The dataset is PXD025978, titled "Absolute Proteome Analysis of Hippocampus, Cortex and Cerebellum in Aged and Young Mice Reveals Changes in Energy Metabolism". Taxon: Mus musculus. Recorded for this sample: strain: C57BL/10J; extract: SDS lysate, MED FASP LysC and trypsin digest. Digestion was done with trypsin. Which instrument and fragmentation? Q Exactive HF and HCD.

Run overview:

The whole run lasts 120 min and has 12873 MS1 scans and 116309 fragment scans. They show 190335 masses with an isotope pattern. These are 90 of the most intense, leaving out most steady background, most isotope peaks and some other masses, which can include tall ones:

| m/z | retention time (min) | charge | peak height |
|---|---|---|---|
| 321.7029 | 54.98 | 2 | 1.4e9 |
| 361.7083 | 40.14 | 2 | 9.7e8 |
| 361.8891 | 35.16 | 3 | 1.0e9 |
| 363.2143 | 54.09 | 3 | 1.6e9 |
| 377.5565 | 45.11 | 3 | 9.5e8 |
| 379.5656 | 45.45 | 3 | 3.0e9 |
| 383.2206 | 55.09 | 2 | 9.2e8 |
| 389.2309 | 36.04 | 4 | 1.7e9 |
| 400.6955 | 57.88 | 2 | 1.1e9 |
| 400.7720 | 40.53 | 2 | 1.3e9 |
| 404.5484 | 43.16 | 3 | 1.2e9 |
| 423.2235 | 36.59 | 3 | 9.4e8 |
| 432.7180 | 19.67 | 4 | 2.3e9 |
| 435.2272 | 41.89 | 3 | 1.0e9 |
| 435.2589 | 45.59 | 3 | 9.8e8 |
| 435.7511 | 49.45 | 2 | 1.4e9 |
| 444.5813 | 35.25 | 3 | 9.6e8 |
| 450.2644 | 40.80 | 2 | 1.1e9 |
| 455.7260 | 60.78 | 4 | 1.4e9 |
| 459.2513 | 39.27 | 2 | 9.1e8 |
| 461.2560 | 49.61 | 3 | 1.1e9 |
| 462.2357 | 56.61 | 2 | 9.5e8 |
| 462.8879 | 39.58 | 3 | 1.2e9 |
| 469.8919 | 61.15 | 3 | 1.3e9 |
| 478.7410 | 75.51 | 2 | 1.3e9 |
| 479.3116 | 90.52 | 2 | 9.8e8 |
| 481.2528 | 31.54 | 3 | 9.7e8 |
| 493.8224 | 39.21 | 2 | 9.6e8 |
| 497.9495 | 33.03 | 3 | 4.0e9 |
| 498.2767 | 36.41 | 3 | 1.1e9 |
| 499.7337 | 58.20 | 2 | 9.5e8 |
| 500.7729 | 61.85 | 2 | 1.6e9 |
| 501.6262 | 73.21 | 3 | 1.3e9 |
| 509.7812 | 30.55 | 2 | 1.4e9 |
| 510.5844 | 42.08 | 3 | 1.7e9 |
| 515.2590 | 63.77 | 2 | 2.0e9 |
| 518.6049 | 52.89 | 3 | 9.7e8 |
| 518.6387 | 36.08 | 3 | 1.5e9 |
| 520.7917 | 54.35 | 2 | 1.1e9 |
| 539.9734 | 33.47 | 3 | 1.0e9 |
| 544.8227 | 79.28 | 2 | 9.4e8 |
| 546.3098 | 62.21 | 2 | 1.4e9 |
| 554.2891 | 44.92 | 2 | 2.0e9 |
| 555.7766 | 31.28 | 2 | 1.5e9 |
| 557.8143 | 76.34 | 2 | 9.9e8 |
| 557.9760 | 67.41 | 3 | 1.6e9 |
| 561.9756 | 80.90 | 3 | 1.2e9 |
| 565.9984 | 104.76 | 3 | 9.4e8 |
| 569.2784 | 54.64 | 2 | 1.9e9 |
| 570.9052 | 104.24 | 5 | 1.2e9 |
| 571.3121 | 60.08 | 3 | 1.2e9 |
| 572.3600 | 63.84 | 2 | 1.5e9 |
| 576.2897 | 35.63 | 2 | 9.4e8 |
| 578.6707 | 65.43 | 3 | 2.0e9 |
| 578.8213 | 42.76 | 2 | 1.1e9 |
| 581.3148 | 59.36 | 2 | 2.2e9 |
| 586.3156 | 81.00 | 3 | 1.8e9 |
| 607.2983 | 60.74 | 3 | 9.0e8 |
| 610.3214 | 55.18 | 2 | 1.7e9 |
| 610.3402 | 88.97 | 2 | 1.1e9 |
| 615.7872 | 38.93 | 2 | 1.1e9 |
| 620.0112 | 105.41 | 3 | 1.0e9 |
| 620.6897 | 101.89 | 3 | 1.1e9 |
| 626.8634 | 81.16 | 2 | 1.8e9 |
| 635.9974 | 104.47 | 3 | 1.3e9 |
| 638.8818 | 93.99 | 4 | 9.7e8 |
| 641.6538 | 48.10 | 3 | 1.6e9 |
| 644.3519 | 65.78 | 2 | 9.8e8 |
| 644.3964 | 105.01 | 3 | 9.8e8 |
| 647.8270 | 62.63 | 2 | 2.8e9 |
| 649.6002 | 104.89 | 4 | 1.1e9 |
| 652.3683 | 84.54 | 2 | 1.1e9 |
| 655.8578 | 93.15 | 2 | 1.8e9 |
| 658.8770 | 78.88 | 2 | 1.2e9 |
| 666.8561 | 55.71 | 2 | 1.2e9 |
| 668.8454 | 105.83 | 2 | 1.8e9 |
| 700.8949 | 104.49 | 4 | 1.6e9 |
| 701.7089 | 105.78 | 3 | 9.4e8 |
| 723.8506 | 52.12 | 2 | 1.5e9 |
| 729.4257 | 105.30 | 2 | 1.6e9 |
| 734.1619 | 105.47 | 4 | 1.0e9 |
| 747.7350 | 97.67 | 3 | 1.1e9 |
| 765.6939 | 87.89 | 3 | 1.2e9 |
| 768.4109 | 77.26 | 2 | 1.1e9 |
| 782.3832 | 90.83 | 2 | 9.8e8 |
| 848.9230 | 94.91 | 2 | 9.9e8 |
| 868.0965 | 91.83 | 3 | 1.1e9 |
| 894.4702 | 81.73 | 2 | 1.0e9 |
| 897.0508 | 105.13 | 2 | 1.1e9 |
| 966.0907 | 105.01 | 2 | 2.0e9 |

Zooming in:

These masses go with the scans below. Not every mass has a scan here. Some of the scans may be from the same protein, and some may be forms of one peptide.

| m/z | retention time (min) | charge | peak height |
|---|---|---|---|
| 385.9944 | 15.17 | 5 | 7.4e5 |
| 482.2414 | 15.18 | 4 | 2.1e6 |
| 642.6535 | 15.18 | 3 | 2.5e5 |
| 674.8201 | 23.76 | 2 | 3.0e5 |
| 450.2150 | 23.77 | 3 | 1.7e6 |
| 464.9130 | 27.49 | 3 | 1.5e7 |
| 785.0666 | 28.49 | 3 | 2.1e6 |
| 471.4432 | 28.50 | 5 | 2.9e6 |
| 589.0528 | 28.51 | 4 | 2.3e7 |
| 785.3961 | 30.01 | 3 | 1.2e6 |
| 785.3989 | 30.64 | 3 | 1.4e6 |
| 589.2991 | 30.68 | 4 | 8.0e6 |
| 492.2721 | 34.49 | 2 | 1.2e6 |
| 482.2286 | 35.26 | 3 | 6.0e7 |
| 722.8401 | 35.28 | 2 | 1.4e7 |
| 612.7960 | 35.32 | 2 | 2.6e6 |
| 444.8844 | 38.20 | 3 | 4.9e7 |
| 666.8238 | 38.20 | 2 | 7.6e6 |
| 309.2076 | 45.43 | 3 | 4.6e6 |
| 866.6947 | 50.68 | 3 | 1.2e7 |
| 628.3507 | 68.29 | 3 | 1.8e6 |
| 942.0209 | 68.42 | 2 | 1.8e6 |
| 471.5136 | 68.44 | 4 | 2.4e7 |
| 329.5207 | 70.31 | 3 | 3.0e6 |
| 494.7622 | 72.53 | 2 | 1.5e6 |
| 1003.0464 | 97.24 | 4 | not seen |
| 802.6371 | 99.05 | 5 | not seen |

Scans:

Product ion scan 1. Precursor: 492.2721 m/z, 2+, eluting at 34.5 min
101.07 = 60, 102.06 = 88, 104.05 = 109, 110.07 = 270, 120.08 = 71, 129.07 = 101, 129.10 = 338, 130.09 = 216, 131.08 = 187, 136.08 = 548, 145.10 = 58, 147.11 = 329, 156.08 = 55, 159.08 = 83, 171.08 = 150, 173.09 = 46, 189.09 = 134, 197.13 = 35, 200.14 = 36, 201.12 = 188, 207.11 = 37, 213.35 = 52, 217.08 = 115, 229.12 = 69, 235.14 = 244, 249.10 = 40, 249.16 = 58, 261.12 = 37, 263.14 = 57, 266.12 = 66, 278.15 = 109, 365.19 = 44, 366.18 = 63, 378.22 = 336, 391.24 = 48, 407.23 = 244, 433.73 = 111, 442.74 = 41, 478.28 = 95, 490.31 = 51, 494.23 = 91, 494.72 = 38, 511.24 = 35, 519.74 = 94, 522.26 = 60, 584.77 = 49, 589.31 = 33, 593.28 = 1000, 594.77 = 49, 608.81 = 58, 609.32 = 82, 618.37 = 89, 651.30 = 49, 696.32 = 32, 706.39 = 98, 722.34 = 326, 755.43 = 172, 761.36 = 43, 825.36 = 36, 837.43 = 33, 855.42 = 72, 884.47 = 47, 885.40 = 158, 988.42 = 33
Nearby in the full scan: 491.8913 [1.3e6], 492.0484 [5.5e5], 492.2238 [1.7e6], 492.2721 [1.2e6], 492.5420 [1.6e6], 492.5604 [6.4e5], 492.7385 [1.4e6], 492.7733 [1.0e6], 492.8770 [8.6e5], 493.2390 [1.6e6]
Call: VEHQVLMK (secure, 99%)
Identified fragments:
y1: 147.11
y2: 278.15
y3: 391.24
y4: 490.31
y5: 618.37
y6: 755.43
y6++: 378.22
y7: 884.47
y7++: 442.74
b2: 229.12
b3: 366.18
b4: 494.23
b6: 706.39
b7: 837.43
y1-H2O: 129.10
y1-NH3: 130.09
y2-NH3: 261.12
y7-H2O++: 433.73
a2: 201.12
internal-HQV: 365.19
immonium Q: 101.07
immonium E: 102.06
immonium M: 104.05
immonium H: 110.07

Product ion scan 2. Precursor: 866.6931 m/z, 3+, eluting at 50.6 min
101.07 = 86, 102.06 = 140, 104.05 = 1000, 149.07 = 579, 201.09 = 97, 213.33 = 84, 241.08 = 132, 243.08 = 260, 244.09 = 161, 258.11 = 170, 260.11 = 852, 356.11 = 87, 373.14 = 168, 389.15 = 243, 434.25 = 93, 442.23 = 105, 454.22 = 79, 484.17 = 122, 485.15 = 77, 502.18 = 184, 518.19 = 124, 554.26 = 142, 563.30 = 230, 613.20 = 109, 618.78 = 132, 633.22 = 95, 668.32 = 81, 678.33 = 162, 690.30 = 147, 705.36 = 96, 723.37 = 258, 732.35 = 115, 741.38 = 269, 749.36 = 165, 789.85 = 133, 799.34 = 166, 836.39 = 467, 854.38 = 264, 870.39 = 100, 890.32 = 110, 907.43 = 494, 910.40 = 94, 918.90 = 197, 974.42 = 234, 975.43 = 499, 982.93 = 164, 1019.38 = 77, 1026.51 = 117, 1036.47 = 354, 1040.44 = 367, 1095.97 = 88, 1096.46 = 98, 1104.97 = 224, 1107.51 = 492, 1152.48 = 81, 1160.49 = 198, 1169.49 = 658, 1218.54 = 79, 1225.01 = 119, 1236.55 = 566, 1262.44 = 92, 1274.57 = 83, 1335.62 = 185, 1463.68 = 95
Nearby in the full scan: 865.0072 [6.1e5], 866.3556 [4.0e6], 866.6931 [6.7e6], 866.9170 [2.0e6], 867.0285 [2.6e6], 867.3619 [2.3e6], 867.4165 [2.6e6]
Call: MQEEDQEEDQVEAEASADEMRK as its M+1 isotope (secure, 99%)
Identified fragments:
y3: 434.25
y4: 563.30
y5: 678.33
y6: 749.36
y7: 836.39
y8: 907.43
y8++: 454.22
y9: 1036.47
y10: 1107.51
y10++: 554.26
y11: 1236.55
y11++: 618.78
y12: 1335.62
y12++: 668.32
y13: 1463.68
y13++: 732.35
y14++: 789.85
y15++: 854.38
y16++: 918.90
y17++: 982.93
y18++: 1040.44
y19++: 1104.97
y20++: 1169.49
b2: 260.11
b3: 389.15
b4: 518.19
b5: 633.22
b7: 890.32
b8: 1019.38
b10: 1262.44
y11-H2O: 1218.54
y16-NH3++: 910.40
y17-NH3++: 974.42
y19-H2O++: 1095.97
y19-NH3++: 1096.46
y20-H2O++: 1160.49
y21-NH3++: 1225.01
b2-NH3: 243.08
internal-EA: 201.09
internal-DQ: 244.09
internal-QE: 258.11
internal-EDQ: 373.14
internal-QEED: 502.18
immonium Q: 101.07
immonium E: 102.06
immonium M: 104.05

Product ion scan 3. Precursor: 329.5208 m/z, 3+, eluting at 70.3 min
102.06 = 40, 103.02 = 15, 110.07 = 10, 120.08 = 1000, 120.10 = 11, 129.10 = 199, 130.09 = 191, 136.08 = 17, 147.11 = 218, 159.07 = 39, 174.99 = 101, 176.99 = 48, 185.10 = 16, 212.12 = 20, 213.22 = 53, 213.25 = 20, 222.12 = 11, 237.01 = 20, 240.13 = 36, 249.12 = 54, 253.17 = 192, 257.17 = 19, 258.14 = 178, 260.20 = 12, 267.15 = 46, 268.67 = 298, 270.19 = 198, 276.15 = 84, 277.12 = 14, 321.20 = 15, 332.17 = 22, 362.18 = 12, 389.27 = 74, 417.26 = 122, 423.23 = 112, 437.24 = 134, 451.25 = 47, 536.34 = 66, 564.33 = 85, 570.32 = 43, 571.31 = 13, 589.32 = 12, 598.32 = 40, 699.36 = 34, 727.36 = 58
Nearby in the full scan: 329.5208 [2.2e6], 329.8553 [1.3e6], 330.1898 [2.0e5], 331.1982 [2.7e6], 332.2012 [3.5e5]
Call: IRFFFEK (secure, 99%)
Identified fragments:
y1: 147.11
y2: 276.15
y3++: 212.12
y6++: 437.24
b2: 270.19
b3: 417.26
b4: 564.33
y1-H2O: 129.10
y1-NH3: 130.09
y2-H2O: 258.14
b2-NH3: 253.17
a3: 389.27
a4: 536.34
internal-FE-CO: 249.12
internal-FE: 277.12
internal-RFF: 451.25
internal-RFFF: 598.32
immonium E: 102.06
immonium F: 120.08

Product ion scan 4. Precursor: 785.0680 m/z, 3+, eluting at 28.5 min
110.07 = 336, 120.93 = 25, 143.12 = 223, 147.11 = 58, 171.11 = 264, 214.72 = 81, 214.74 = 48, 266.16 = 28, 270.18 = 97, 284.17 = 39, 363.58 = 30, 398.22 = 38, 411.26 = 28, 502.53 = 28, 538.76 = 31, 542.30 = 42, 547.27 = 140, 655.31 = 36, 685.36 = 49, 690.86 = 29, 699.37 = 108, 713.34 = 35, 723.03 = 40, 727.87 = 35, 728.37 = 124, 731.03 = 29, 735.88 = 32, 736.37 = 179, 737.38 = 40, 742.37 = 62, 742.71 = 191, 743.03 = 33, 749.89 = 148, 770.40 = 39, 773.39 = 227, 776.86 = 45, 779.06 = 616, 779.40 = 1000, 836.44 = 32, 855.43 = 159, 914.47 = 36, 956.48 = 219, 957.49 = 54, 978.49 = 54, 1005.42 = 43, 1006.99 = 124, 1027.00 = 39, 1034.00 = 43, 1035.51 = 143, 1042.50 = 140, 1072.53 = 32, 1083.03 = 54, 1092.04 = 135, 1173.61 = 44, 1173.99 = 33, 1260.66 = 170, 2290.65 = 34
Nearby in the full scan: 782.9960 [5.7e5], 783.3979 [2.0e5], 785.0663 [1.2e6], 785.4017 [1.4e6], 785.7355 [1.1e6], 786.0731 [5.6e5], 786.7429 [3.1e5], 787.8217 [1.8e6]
Call: AVVASSRLGSASSSHTSIQENHK (secure, 99%)
Identified fragments:
y1: 147.11
y2: 284.17
y3: 398.22
y5: 655.31
y7: 855.43
y8: 956.48
y9++: 547.27
y13++: 713.34
y19++: 1006.99
y20++: 1042.50
y21++: 1092.04
y21+++: 728.37
b2: 171.11
b3: 270.18
b13: 1173.61
b14: 1260.66
b15++: 699.37
b16++: 749.89
b20++: 978.49
b21++: 1035.51
y9-NH3++: 538.76
y15-NH3++: 776.86
y20-NH3++: 1034.00
y21-H2O++: 1083.03
b15-NH3++: 690.86
b21-NH3++: 1027.00
a2: 143.12
precursor-H2O+++: 779.06
precursor-NH3+++: 779.40
immonium H: 110.07

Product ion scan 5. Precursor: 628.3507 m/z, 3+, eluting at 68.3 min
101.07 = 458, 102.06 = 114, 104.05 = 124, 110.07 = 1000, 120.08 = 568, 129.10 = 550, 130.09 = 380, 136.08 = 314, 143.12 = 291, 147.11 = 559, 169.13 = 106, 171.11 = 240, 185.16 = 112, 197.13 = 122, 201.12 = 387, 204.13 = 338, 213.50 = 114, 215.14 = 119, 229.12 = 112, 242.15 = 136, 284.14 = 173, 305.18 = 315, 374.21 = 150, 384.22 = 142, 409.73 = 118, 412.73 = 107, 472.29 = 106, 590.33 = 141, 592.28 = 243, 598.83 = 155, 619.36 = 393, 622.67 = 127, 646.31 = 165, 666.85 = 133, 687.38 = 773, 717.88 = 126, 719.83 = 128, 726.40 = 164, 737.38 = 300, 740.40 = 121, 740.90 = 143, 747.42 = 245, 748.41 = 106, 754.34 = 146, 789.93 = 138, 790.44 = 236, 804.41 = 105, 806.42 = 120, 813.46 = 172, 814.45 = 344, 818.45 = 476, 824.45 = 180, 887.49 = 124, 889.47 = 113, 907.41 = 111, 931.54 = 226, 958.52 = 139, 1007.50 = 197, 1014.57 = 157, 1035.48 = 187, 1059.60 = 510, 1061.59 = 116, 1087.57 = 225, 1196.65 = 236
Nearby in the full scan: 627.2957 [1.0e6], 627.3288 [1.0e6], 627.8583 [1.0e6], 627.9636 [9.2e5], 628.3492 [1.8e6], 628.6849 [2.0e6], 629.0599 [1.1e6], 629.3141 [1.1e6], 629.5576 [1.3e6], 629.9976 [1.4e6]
Call: RLTTFQALQHPWVTGK (secure, 99%)
Identified fragments:
y1: 147.11
y2: 204.13
y3: 305.18
y5: 590.33
y6: 687.38
y7: 824.45
y7++: 412.73
b4: 472.29
b5: 619.36
b6: 747.42
b6++: 374.21
b7: 818.45
b7++: 409.73
b8: 931.54
b9: 1059.60
b10: 1196.65
b10++: 598.83
b12++: 740.40
b13++: 789.93
y1-H2O: 129.10
y1-NH3: 130.09
y7-H2O: 806.42
precursor-NH3+++: 622.67
internal-LT-H2O: 197.13
internal-VT: 201.12
internal-LT: 215.14
internal-LQ: 242.15
internal-PW: 284.14
immonium Q: 101.07
immonium H: 110.07
immonium F: 120.08
b12++ isotope: 740.90

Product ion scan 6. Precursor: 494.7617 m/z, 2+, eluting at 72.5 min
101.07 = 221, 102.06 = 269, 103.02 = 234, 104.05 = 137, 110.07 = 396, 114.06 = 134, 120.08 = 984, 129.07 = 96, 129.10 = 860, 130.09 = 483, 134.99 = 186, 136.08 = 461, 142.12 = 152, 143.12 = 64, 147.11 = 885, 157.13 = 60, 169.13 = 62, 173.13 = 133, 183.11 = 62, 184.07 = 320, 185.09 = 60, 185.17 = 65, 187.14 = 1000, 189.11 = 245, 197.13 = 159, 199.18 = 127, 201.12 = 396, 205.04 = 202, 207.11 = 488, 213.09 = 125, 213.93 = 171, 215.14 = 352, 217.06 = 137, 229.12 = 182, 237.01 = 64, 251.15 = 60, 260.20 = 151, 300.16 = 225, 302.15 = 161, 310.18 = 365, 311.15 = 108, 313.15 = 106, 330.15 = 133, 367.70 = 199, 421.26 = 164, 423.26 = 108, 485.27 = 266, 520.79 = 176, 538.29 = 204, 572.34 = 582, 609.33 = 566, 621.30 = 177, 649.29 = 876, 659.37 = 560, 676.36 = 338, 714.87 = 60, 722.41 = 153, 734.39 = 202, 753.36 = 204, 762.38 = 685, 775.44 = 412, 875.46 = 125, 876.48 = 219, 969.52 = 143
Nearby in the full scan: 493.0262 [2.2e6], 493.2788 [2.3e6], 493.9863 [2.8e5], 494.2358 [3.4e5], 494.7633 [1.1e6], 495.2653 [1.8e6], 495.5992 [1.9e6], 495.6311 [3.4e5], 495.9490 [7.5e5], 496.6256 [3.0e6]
Call: [+42.0106]-ACLSPSQLK (secure, 99%)
Identified fragments:
y1: 147.11
y2: 260.20
y5: 572.34
y6: 659.37
y8: 875.46
b1: 114.06
b2: 217.06
b3: 330.15
y1-H2O: 129.10
y1-NH3: 130.09
a3: 302.15
immonium Q: 101.07

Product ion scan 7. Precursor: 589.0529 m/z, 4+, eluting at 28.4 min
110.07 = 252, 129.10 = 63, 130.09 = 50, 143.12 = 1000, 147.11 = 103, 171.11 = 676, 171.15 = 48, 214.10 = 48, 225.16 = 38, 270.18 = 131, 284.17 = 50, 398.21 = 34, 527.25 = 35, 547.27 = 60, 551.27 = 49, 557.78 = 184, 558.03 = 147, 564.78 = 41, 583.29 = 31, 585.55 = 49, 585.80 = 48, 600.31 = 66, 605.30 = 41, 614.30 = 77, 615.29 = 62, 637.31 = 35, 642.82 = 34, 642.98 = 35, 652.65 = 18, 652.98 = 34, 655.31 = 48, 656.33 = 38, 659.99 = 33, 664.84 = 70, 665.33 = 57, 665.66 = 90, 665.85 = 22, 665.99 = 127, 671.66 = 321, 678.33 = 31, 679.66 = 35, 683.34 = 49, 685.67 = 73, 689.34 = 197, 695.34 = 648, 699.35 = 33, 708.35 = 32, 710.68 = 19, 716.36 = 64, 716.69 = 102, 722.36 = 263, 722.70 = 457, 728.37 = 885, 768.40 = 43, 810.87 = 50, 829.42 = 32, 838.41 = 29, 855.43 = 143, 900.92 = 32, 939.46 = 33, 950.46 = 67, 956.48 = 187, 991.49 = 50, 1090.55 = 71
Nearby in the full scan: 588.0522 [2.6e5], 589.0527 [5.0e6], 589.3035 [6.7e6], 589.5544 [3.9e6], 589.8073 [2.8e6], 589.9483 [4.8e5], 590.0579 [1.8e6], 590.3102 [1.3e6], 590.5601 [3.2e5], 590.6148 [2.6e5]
Same neutral mass as scan 4, at another charge and at about the same time. Shared peaks include scan 4's y1, y2, y3, y5, y7, y8, y9++ and y21+++.
Call: AVVASSRLGSASSSHTSIQENHK (secure, 99%)
Identified fragments:
y1: 147.11
y2: 284.17
y3: 398.21
y4: 527.25
y5: 655.31
y6: 768.40
y7: 855.43
y8: 956.48
y9++: 547.27
y19+++: 671.66
y20+++: 695.34
y21+++: 728.37
b2: 171.11
b3: 270.18
y1-H2O: 129.10
y1-NH3: 130.09
y7-NH3: 838.41
y8-NH3: 939.46
a2: 143.12
immonium H: 110.07

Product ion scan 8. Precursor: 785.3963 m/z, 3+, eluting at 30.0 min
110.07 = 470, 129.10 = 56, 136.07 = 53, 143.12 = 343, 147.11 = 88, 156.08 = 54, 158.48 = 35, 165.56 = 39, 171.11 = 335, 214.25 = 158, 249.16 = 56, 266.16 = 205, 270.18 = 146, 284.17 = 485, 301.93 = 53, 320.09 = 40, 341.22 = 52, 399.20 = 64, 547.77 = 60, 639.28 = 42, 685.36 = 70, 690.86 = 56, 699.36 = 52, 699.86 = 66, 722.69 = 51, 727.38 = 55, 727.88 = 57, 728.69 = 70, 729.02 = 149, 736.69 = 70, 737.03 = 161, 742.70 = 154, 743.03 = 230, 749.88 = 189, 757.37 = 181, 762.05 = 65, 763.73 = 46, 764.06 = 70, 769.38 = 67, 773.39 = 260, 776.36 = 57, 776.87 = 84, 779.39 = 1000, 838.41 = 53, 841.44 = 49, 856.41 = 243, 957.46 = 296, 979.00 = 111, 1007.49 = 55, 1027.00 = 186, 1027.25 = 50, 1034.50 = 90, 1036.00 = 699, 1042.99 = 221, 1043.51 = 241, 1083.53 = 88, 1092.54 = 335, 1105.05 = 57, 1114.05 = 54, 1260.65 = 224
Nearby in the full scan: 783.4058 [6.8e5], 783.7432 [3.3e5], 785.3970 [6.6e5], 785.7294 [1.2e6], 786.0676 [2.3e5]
Against scan 7, this peptide measures about 0.98 Da heavier. Recurring here: that scan's b2, b3, y1 and y2. Shifted by that mass, divided by the ion's charge: scan 7's y3 to 399.20, y6 to 769.38, y7 to 856.41, y8 to 957.46, y9++ to 547.77.
Call: AVVASSRLGSASSSHTSIQEN[+0.9840]HK (probable, 90%)
Identified fragments:
y1: 147.11
y2: 284.17
y3: 399.20
y6: 769.38
y7: 856.41
y8: 957.46
y9++: 547.77
y19++: 1007.49
y20++: 1042.99
y21++: 1092.54
y21+++: 728.69
b2: 171.11
b3: 270.18
b4: 341.22
b14: 1260.65
b15++: 699.36
b16++: 749.88
b21++: 1036.00
y1-H2O: 129.10
y2-H2O: 266.16
y5-NH3: 639.28
y7-H2O: 838.41
y20-NH3++: 1034.50
y21-H2O++: 1083.53
b15-NH3++: 690.86
b18-NH3++: 841.44
b21-H2O++: 1027.00
a2: 143.12
precursor-H2O+++: 779.39
immonium H: 110.07
b15++ isotope: 699.86
y21+++ isotope: 729.02

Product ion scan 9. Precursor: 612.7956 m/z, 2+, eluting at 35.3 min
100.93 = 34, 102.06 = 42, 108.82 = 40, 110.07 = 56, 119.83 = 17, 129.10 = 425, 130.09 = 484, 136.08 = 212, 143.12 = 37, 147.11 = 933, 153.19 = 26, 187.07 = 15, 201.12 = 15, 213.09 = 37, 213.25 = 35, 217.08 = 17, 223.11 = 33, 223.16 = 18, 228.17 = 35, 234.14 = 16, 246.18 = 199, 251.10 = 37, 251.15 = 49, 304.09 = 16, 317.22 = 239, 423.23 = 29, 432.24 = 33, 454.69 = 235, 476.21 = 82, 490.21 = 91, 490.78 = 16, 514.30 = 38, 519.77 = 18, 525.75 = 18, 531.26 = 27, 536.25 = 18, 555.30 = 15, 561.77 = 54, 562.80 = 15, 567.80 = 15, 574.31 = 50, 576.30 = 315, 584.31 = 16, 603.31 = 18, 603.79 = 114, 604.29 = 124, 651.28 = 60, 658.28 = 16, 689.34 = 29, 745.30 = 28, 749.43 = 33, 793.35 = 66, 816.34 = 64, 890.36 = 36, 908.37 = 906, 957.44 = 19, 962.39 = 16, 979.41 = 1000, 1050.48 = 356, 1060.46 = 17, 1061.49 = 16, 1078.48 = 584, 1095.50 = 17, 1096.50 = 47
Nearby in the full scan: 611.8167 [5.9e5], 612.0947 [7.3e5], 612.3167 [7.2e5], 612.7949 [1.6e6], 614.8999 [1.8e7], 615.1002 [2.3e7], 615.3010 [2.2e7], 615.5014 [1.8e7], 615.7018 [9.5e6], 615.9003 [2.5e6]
Call: YSERDAADAVK (secure, 99%)
Identified fragments:
y1: 147.11
y2: 246.18
y3: 317.22
y4: 432.24
y6: 574.31
y7: 689.34
y8++: 423.23
y10++: 531.26
b2: 251.10
b4: 536.25
b5: 651.28
b7: 793.35
b8: 908.37
b8++: 454.69
b9: 979.41
b9++: 490.21
b10: 1078.48
y1-H2O: 129.10
y1-NH3: 130.09
y2-H2O: 228.17
b8-H2O: 890.36
b9-NH3: 962.39
b10-H2O: 1060.46
a2: 223.11
a10: 1050.48
precursor-H2O++: 603.79
internal-DA: 187.07
internal-SE: 217.08
immonium E: 102.06
immonium Y: 136.08
precursor-H2O++ isotope: 604.29

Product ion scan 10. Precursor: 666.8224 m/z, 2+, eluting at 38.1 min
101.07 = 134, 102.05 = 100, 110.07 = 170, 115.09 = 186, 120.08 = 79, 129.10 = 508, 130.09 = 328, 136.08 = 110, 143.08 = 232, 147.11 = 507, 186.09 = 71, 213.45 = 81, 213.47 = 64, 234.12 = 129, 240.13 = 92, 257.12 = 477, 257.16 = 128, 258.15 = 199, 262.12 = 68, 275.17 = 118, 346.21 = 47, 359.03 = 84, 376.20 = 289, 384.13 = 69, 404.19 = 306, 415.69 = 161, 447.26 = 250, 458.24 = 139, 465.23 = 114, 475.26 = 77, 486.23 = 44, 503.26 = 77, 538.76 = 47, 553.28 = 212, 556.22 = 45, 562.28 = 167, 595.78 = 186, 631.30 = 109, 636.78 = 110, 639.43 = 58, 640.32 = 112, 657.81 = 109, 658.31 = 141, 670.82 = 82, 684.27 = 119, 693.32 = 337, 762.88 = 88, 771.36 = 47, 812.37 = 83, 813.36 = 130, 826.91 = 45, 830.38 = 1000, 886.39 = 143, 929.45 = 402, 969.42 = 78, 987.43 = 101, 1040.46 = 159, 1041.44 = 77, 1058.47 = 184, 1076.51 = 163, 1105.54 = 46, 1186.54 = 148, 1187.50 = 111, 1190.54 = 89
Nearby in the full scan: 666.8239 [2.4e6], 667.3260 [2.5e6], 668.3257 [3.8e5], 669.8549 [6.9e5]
Call: AANFVHMDTAQK (secure, 99%)
Identified fragments:
y1: 147.11
y2: 275.17
y3: 346.21
y4: 447.26
y5: 562.28
y6: 693.32
y7: 830.38
y7++: 415.69
y8: 929.45
y8++: 465.23
y9: 1076.51
y9++: 538.76
y10: 1190.54
y10++: 595.78
y11++: 631.30
b2: 143.08
b3: 257.12
b4: 404.19
b5: 503.26
b6: 640.32
b7: 771.36
b8: 886.39
b9: 987.43
b10: 1058.47
b11: 1186.54
y1-H2O: 129.10
y1-NH3: 130.09
y2-H2O: 257.16
y2-NH3: 258.15
y7-H2O: 812.37
y7-NH3: 813.36
b5-NH3: 486.23
b9-H2O: 969.42
b10-H2O: 1040.46
b10-NH3: 1041.44
a2: 115.09
a4: 376.20
a5: 475.26
precursor-H2O++: 657.81
precursor-NH3++: 658.31
internal-AN: 186.09
internal-NF-CO: 234.12
internal-NF: 262.12
internal-HMD: 384.13
immonium Q: 101.07
immonium H: 110.07
immonium F: 120.08

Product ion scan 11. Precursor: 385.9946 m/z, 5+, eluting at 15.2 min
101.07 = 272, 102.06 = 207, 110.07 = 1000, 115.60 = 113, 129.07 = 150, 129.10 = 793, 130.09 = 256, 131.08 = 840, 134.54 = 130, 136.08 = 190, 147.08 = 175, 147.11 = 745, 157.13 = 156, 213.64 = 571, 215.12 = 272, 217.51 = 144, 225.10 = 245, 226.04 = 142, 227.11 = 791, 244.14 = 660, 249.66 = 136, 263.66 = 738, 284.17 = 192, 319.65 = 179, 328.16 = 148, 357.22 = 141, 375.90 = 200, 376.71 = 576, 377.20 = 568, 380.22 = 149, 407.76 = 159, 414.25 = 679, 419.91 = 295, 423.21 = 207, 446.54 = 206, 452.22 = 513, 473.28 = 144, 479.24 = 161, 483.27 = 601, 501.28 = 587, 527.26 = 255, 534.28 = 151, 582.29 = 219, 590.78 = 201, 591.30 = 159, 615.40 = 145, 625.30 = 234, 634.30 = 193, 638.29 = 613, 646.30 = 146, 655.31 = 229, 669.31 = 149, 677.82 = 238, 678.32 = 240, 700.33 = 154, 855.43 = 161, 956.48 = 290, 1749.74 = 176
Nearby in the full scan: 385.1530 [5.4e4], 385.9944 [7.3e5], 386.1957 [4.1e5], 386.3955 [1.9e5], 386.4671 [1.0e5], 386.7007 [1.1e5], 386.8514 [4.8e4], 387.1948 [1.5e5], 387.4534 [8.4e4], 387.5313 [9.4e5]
Compared with scan 4, the neutral mass is about 427.25 Da lighter. Shared peaks include scan 4's y1, y2, y5, y7 and y8.
Call: SRLGSASSSHTSIQENHK (secure, 99%)
Identified fragments:
y1: 147.11
y2: 284.17
y4: 527.26
y5: 655.31
y5++: 328.16
y7: 855.43
y8: 956.48
y10++: 590.78
y11++: 634.30
y11+++: 423.21
y12++: 677.82
y12+++: 452.22
b2: 244.14
b3: 357.22
b4: 414.25
b5: 501.28
y1-H2O: 129.10
y1-NH3: 130.09
y5-NH3: 638.29
y5-NH3++: 319.65
y11-H2O++: 625.30
y12-NH3++: 669.31
b2-NH3: 227.11
b5-H2O: 483.27
a5: 473.28
internal-SH: 225.10
immonium Q: 101.07
immonium E: 102.06
immonium H: 110.07
y12++ isotope: 678.32

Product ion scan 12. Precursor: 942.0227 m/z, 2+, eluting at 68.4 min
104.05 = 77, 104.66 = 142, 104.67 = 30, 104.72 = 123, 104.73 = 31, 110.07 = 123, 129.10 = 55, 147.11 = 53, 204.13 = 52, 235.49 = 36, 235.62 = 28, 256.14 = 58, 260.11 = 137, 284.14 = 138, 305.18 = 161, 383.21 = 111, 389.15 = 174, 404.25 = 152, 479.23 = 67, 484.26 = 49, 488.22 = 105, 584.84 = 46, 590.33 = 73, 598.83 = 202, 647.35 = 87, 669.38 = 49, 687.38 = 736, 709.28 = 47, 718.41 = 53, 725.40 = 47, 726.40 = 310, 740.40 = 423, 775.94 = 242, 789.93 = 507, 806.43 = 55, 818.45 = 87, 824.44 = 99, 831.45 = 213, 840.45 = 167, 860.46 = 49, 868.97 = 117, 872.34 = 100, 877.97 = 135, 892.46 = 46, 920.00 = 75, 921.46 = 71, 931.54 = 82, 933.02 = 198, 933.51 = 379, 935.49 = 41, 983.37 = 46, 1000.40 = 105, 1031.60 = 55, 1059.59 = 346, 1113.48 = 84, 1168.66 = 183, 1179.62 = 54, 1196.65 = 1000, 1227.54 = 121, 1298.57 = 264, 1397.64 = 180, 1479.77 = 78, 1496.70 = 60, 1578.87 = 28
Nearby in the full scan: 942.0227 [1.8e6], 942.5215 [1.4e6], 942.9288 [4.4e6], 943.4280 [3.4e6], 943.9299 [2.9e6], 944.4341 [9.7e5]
Same neutral mass as scan 5, in a different charge state and at about the same time. Shared peaks include that scan's b12++, b13++, y1, y2, y3, y5, y6 and y7.
Call: RLTTFQALQHPWVTGK (secure, 99%)
Identified fragments:
y1: 147.11
y2: 204.13
y3: 305.18
y4: 404.25
y5: 590.33
y6: 687.38
y7: 824.44
b7: 818.45
b8: 931.54
b9: 1059.59
b10: 1196.65
b10++: 598.83
b11++: 647.35
b12: 1479.77
b12++: 740.40
b13++: 789.93
b14++: 840.45
b15++: 868.97
y1-H2O: 129.10
y6-H2O: 669.38
y7-H2O: 806.43
b14-H2O++: 831.45
a9: 1031.60
a10: 1168.66
precursor-H2O++: 933.02
precursor-NH3++: 933.51
internal-PW-CO: 256.14
internal-PW: 284.14
internal-PWV: 383.21
internal-PWVT: 484.26
immonium H: 110.07
Apparently also in the isolation window: MQEVVANLQYDDGSGMK (2+), giving b2 260.11, b3 389.15, y5 479.23, b4 488.22, y7 709.28, y8 872.34, y9 1000.40, y11 1227.54, y12 1298.57, y13 1397.64, y14 1496.70

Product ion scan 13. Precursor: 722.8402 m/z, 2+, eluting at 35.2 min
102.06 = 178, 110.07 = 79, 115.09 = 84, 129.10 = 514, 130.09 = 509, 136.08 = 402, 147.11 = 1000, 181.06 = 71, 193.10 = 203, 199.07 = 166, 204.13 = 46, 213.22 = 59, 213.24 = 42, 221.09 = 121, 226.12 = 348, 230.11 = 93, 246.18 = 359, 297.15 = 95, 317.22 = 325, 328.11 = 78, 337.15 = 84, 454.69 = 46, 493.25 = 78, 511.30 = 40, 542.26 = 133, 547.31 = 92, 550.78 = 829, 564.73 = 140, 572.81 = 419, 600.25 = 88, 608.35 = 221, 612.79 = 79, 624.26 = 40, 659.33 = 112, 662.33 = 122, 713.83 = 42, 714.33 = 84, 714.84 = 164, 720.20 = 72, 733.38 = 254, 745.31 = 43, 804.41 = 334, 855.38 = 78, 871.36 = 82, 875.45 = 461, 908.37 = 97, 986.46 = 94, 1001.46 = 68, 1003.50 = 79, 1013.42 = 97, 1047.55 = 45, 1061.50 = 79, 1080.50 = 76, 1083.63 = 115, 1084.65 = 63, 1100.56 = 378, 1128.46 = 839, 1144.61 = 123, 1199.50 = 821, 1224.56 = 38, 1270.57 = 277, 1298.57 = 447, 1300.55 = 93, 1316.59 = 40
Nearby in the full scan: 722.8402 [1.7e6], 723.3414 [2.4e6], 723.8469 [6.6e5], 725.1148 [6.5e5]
Relative to scan 9, this peptide measures about 220.09 Da heavier. The peaks in common include scan 9's y1, y2 and y3. Moved by the same mass, divided by the ion's charge: scan 9's b5 to 871.36 (b7 here), b8 to 1128.46 (b10 here), b8++ to 564.73 (b10++ here), b9 to 1199.50 (b11 here), b9++ to 600.25 (b11++ here).
Call: GYYSERDAADAVK (secure, 99%)
Identified fragments:
y1: 147.11
y2: 246.18
y3: 317.22
y11++: 612.79
b2: 221.09
b7: 871.36
b10: 1128.46
b10++: 564.73
b11: 1199.50
b11++: 600.25
b12: 1298.57
y1-H2O: 129.10
y1-NH3: 130.09
a2: 193.10
a12: 1270.57
precursor-H2O++: 713.83
precursor-NH3++: 714.33
immonium E: 102.06
immonium Y: 136.08

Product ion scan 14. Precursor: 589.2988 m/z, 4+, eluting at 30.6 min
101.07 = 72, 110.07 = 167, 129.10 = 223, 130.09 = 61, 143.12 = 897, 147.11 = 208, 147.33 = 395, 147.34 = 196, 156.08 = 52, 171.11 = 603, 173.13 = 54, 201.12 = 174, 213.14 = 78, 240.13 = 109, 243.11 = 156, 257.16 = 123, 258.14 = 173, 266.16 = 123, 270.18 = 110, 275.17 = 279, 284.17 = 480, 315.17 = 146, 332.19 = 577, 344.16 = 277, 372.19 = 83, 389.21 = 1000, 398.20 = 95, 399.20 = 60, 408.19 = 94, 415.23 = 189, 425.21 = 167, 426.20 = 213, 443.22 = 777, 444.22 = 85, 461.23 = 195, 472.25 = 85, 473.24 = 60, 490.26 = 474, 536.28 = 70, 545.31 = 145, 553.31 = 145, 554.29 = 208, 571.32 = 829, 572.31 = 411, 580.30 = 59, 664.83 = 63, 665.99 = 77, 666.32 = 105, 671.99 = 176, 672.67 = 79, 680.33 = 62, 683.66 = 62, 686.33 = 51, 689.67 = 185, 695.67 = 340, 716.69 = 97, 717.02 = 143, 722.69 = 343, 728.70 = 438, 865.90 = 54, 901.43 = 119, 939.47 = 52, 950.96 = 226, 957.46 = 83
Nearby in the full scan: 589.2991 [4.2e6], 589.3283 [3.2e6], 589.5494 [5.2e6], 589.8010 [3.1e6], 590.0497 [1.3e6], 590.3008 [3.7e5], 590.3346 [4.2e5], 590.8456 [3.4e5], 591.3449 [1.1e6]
The same neutral mass as scan 8, in a different charge state. The peaks in common include that scan's b2, b3, y1, y2, y3, y8 and y21+++.
Call: AVVASSRLGSASSSHTSIQEN[+0.9840]HK (probable, 90%)
Identified fragments:
y1: 147.11
y2: 284.17
y3: 399.20
y8: 957.46
y19+++: 671.99
y20+++: 695.67
y21+++: 728.70
b2: 171.11
b3: 270.18
y1-H2O: 129.10
y1-NH3: 130.09
y2-H2O: 266.16
a2: 143.12
internal-VAS-H2O: 240.13
internal-VAS: 258.14
immonium Q: 101.07
immonium H: 110.07

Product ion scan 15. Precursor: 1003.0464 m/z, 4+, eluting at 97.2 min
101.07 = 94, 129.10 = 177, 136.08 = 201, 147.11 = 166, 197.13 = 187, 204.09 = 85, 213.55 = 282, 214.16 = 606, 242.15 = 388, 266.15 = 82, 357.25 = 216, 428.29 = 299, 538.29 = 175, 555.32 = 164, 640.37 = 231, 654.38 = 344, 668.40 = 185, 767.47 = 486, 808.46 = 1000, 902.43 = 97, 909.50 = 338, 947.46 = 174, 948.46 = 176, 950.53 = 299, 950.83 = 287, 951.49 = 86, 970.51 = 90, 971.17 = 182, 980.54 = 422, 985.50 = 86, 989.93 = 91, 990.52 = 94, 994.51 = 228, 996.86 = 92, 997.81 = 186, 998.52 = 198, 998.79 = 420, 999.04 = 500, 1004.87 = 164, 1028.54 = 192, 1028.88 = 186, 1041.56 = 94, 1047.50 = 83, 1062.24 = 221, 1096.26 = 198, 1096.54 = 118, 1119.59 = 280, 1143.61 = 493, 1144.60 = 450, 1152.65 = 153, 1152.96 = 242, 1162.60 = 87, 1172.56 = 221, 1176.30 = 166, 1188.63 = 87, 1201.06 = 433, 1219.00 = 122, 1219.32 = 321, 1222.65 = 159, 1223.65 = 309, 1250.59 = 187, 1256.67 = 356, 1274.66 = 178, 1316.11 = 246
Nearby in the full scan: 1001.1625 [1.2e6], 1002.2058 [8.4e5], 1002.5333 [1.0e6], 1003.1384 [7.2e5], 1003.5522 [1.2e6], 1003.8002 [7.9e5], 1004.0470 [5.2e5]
Call: QILEAVAYLHENGIVHRDLKPENLLYATPAPDAPLK (probable, 90%)
Identified fragments:
y1: 147.11
y3: 357.25
y4: 428.29
y6: 640.37
y8: 808.46
y9: 909.50
y10: 980.54
y11: 1143.61
y12: 1256.67
y33+++: 1219.00
b2: 242.15
b5: 555.32
b6: 654.38
y1-H2O: 129.10
b5-NH3: 538.29
a1: 101.07
a2: 214.16
precursor-NH3++++: 998.79
internal-PAP: 266.15
immonium Y: 136.08
precursor-NH3++++ isotope: 999.04

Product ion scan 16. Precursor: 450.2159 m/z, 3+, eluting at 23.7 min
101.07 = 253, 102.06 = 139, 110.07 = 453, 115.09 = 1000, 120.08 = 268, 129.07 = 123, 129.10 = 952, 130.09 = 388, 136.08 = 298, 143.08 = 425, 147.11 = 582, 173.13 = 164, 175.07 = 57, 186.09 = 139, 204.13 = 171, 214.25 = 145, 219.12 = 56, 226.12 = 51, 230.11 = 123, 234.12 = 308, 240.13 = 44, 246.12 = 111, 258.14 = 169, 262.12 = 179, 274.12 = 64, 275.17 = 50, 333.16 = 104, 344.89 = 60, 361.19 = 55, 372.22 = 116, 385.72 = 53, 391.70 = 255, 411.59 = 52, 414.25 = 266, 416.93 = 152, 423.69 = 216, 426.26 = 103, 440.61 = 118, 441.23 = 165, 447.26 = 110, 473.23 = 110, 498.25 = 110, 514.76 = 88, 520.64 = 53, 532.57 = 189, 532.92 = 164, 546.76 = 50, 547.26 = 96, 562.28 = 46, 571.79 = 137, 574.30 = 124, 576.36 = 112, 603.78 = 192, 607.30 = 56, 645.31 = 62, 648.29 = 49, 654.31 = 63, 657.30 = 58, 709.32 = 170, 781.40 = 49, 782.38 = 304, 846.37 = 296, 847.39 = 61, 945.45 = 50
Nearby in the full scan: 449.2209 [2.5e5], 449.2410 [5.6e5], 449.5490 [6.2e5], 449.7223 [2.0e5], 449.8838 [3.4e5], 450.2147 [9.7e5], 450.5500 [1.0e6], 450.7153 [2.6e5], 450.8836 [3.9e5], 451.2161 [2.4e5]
Against scan 10, the neutral mass is about 16.00 Da heavier. Shared peaks include scan 10's b2, y1, y2, y4 and y5. Shifted by that mass, divided by the ion's charge: that scan's y6 to 709.32, y7 to 846.37, y7++ to 423.69, y8 to 945.45, y8++ to 473.23.
Call: AANFVHM[+15.9949]DTAQK (secure, 99%)
Identified fragments:
y1: 147.11
y2: 275.17
y4: 447.26
y5: 562.28
y6: 709.32
y7: 846.37
y7++: 423.69
y8: 945.45
y8++: 473.23
y9++: 546.76
y10++: 603.78
b2: 143.08
y1-H2O: 129.10
y1-NH3: 130.09
y2-NH3: 258.14
y7-CH4SO: 782.38
y7-CH4SO++: 391.70
y9-CH4SO++: 514.76
y10-CH4SO++: 571.79
a2: 115.09
internal-AN: 186.09
internal-NF-CO: 234.12
internal-NF: 262.12
internal-ANF: 333.16
internal-NFV: 361.19
internal-NFVH: 498.25
immonium Q: 101.07
immonium H: 110.07
immonium F: 120.08

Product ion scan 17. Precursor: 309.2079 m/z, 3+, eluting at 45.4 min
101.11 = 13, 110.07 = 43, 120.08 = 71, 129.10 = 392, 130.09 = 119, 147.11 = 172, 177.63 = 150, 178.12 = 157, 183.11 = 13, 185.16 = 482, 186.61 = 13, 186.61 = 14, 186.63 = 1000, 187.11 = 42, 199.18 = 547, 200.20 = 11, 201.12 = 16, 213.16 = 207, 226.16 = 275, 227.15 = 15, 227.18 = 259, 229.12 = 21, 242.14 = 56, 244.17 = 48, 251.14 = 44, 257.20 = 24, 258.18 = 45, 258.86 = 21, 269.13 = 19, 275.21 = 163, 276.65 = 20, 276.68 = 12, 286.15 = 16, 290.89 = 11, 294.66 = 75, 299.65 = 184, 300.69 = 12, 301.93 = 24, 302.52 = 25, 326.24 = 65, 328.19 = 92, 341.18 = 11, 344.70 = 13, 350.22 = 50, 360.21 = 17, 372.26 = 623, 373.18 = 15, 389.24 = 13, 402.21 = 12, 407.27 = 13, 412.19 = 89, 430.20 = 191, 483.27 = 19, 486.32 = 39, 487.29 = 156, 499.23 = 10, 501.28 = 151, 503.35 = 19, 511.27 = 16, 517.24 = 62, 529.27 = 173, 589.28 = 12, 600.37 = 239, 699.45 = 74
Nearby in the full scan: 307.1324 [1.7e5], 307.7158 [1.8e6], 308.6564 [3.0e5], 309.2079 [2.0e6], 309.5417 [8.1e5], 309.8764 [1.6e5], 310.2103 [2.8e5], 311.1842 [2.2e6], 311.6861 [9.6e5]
Call: LIVLDPKK (secure, 99%)
Identified fragments:
y1: 147.11
y2: 275.21
y3: 372.26
y3++: 186.63
y4: 487.29
y5: 600.37
y5++: 300.69
y6++: 350.22
b2: 227.18
b3: 326.24
y1-H2O: 129.10
y1-NH3: 130.09
y2-H2O: 257.20
y2-NH3: 258.18
y3-NH3++: 178.12
a2: 199.18
internal-IV-CO: 185.16
internal-LD-CO: 201.12
internal-IV: 213.16
internal-PK: 226.16
internal-LD: 229.12
internal-VLD: 328.19
internal-DPK: 341.18
immonium K: 101.11

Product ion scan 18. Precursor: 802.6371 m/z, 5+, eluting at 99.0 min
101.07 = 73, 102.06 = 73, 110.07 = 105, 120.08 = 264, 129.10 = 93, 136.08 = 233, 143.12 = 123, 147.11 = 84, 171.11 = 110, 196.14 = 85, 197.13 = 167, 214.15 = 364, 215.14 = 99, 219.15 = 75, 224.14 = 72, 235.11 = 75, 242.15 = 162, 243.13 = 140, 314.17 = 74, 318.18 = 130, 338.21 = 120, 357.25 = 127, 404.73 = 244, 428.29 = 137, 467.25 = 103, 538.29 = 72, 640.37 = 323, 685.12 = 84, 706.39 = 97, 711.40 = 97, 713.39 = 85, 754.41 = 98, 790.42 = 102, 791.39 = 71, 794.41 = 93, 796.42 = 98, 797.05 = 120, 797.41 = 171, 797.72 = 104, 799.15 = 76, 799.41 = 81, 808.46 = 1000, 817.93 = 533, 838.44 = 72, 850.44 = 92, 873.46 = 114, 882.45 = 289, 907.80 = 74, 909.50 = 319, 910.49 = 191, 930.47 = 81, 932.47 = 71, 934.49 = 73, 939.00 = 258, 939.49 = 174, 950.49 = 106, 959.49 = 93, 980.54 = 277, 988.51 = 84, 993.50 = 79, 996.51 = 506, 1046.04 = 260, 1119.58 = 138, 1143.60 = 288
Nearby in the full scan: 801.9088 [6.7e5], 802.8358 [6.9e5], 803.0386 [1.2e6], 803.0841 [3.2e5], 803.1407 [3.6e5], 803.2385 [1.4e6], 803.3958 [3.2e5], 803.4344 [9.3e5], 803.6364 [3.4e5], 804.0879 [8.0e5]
The same neutral mass as scan 15, at another charge, but 2 min later. Recurring here: that scan's y1, y3, y4, y6, y8, y9, y10 and y11.
Call: QILEAVAYLHENGIVHRDLKPENLLYATPAPDAPLK (probable, 90%)
Identified fragments:
y1: 147.11
y3: 357.25
y4: 428.29
y6: 640.37
y7: 711.40
y8: 808.46
y8++: 404.73
y9: 909.50
y10: 980.54
y11: 1143.60
y34^5: 754.41
b2: 242.15
y1-H2O: 129.10
y17-H2O++: 910.49
b2-H2O: 224.14
b3-NH3: 338.21
b4-NH3: 467.25
b5-NH3: 538.29
a1: 101.07
a2: 214.15
internal-AV-CO: 143.12
internal-AV: 171.11
internal-LE-CO: 215.14
internal-AY: 235.11
internal-LE: 243.13
internal-LEA: 314.17
immonium E: 102.06
immonium H: 110.07
immonium Y: 136.08

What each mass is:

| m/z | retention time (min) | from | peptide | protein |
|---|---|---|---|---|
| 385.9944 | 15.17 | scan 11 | SRLGSASSSHTSIQENHK | Camk4 |
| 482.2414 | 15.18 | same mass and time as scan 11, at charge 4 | SRLGSASSSHTSIQENHK | Camk4 |
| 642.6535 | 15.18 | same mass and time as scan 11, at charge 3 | SRLGSASSSHTSIQENHK | Camk4 |
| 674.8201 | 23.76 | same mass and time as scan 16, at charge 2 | AANFVHM[+15.9949]DTAQK | Camk4 |
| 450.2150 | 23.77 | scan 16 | AANFVHM[+15.9949]DTAQK | Camk4 |
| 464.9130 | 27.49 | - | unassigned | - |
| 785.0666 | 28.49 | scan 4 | AVVASSRLGSASSSHTSIQENHK | Camk4 |
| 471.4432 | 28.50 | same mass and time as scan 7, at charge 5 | AVVASSRLGSASSSHTSIQENHK | Camk4 |
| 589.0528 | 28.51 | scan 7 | AVVASSRLGSASSSHTSIQENHK | Camk4 |
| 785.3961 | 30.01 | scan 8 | AVVASSRLGSASSSHTSIQEN[+0.9840]HK | Camk4 |
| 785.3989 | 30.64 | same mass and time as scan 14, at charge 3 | AVVASSRLGSASSSHTSIQEN[+0.9840]HK | Camk4 |
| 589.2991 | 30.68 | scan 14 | AVVASSRLGSASSSHTSIQEN[+0.9840]HK | Camk4 |
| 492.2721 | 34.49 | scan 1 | VEHQVLMK | Camk4 |
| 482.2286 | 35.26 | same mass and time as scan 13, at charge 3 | GYYSERDAADAVK | a variant or close relative of Camk4 |
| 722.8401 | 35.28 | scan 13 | GYYSERDAADAVK | a variant or close relative of Camk4 |
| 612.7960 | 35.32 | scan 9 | YSERDAADAVK | a variant or close relative of Camk4 |
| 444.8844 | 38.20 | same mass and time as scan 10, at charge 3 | AANFVHMDTAQK | Camk4 |
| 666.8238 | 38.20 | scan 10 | AANFVHMDTAQK | Camk4 |
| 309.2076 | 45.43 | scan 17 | LIVLDPKK | Camk4 |
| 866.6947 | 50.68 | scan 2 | MQEEDQEEDQVEAEASADEMRK as its M+1 isotope | Camk4 |
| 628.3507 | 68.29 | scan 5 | RLTTFQALQHPWVTGK | Camk4 |
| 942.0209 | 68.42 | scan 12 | RLTTFQALQHPWVTGK | Camk4 |
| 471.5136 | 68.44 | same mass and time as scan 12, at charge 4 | RLTTFQALQHPWVTGK | Camk4 |
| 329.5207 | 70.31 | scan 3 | IRFFFEK | Phyhd1 |
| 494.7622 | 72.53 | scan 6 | [+42.0106]-ACLSPSQLK | Phyhd1 |
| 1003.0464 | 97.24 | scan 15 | QILEAVAYLHENGIVHRDLKPENLLYATPAPDAPLK | Camk4 |
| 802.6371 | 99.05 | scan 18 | QILEAVAYLHENGIVHRDLKPENLLYATPAPDAPLK | Camk4 |

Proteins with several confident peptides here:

- Scans 1, 2, 4, 5, 7, 8, 9, 10, 11, 12, 13, 14, 15, 16, 17 and 18: 10 peptides of Calcium/calmodulin-dependent protein kinase type IV (Camk4, P08414) or of its close relatives.
- Scans 3 and 6: 2 peptides of Phytanoyl-CoA dioxygenase domain-containing protein 1 (Phyhd1, Q9DB26). These scans cover residues 2-10 and 77-83 of its 291 residues.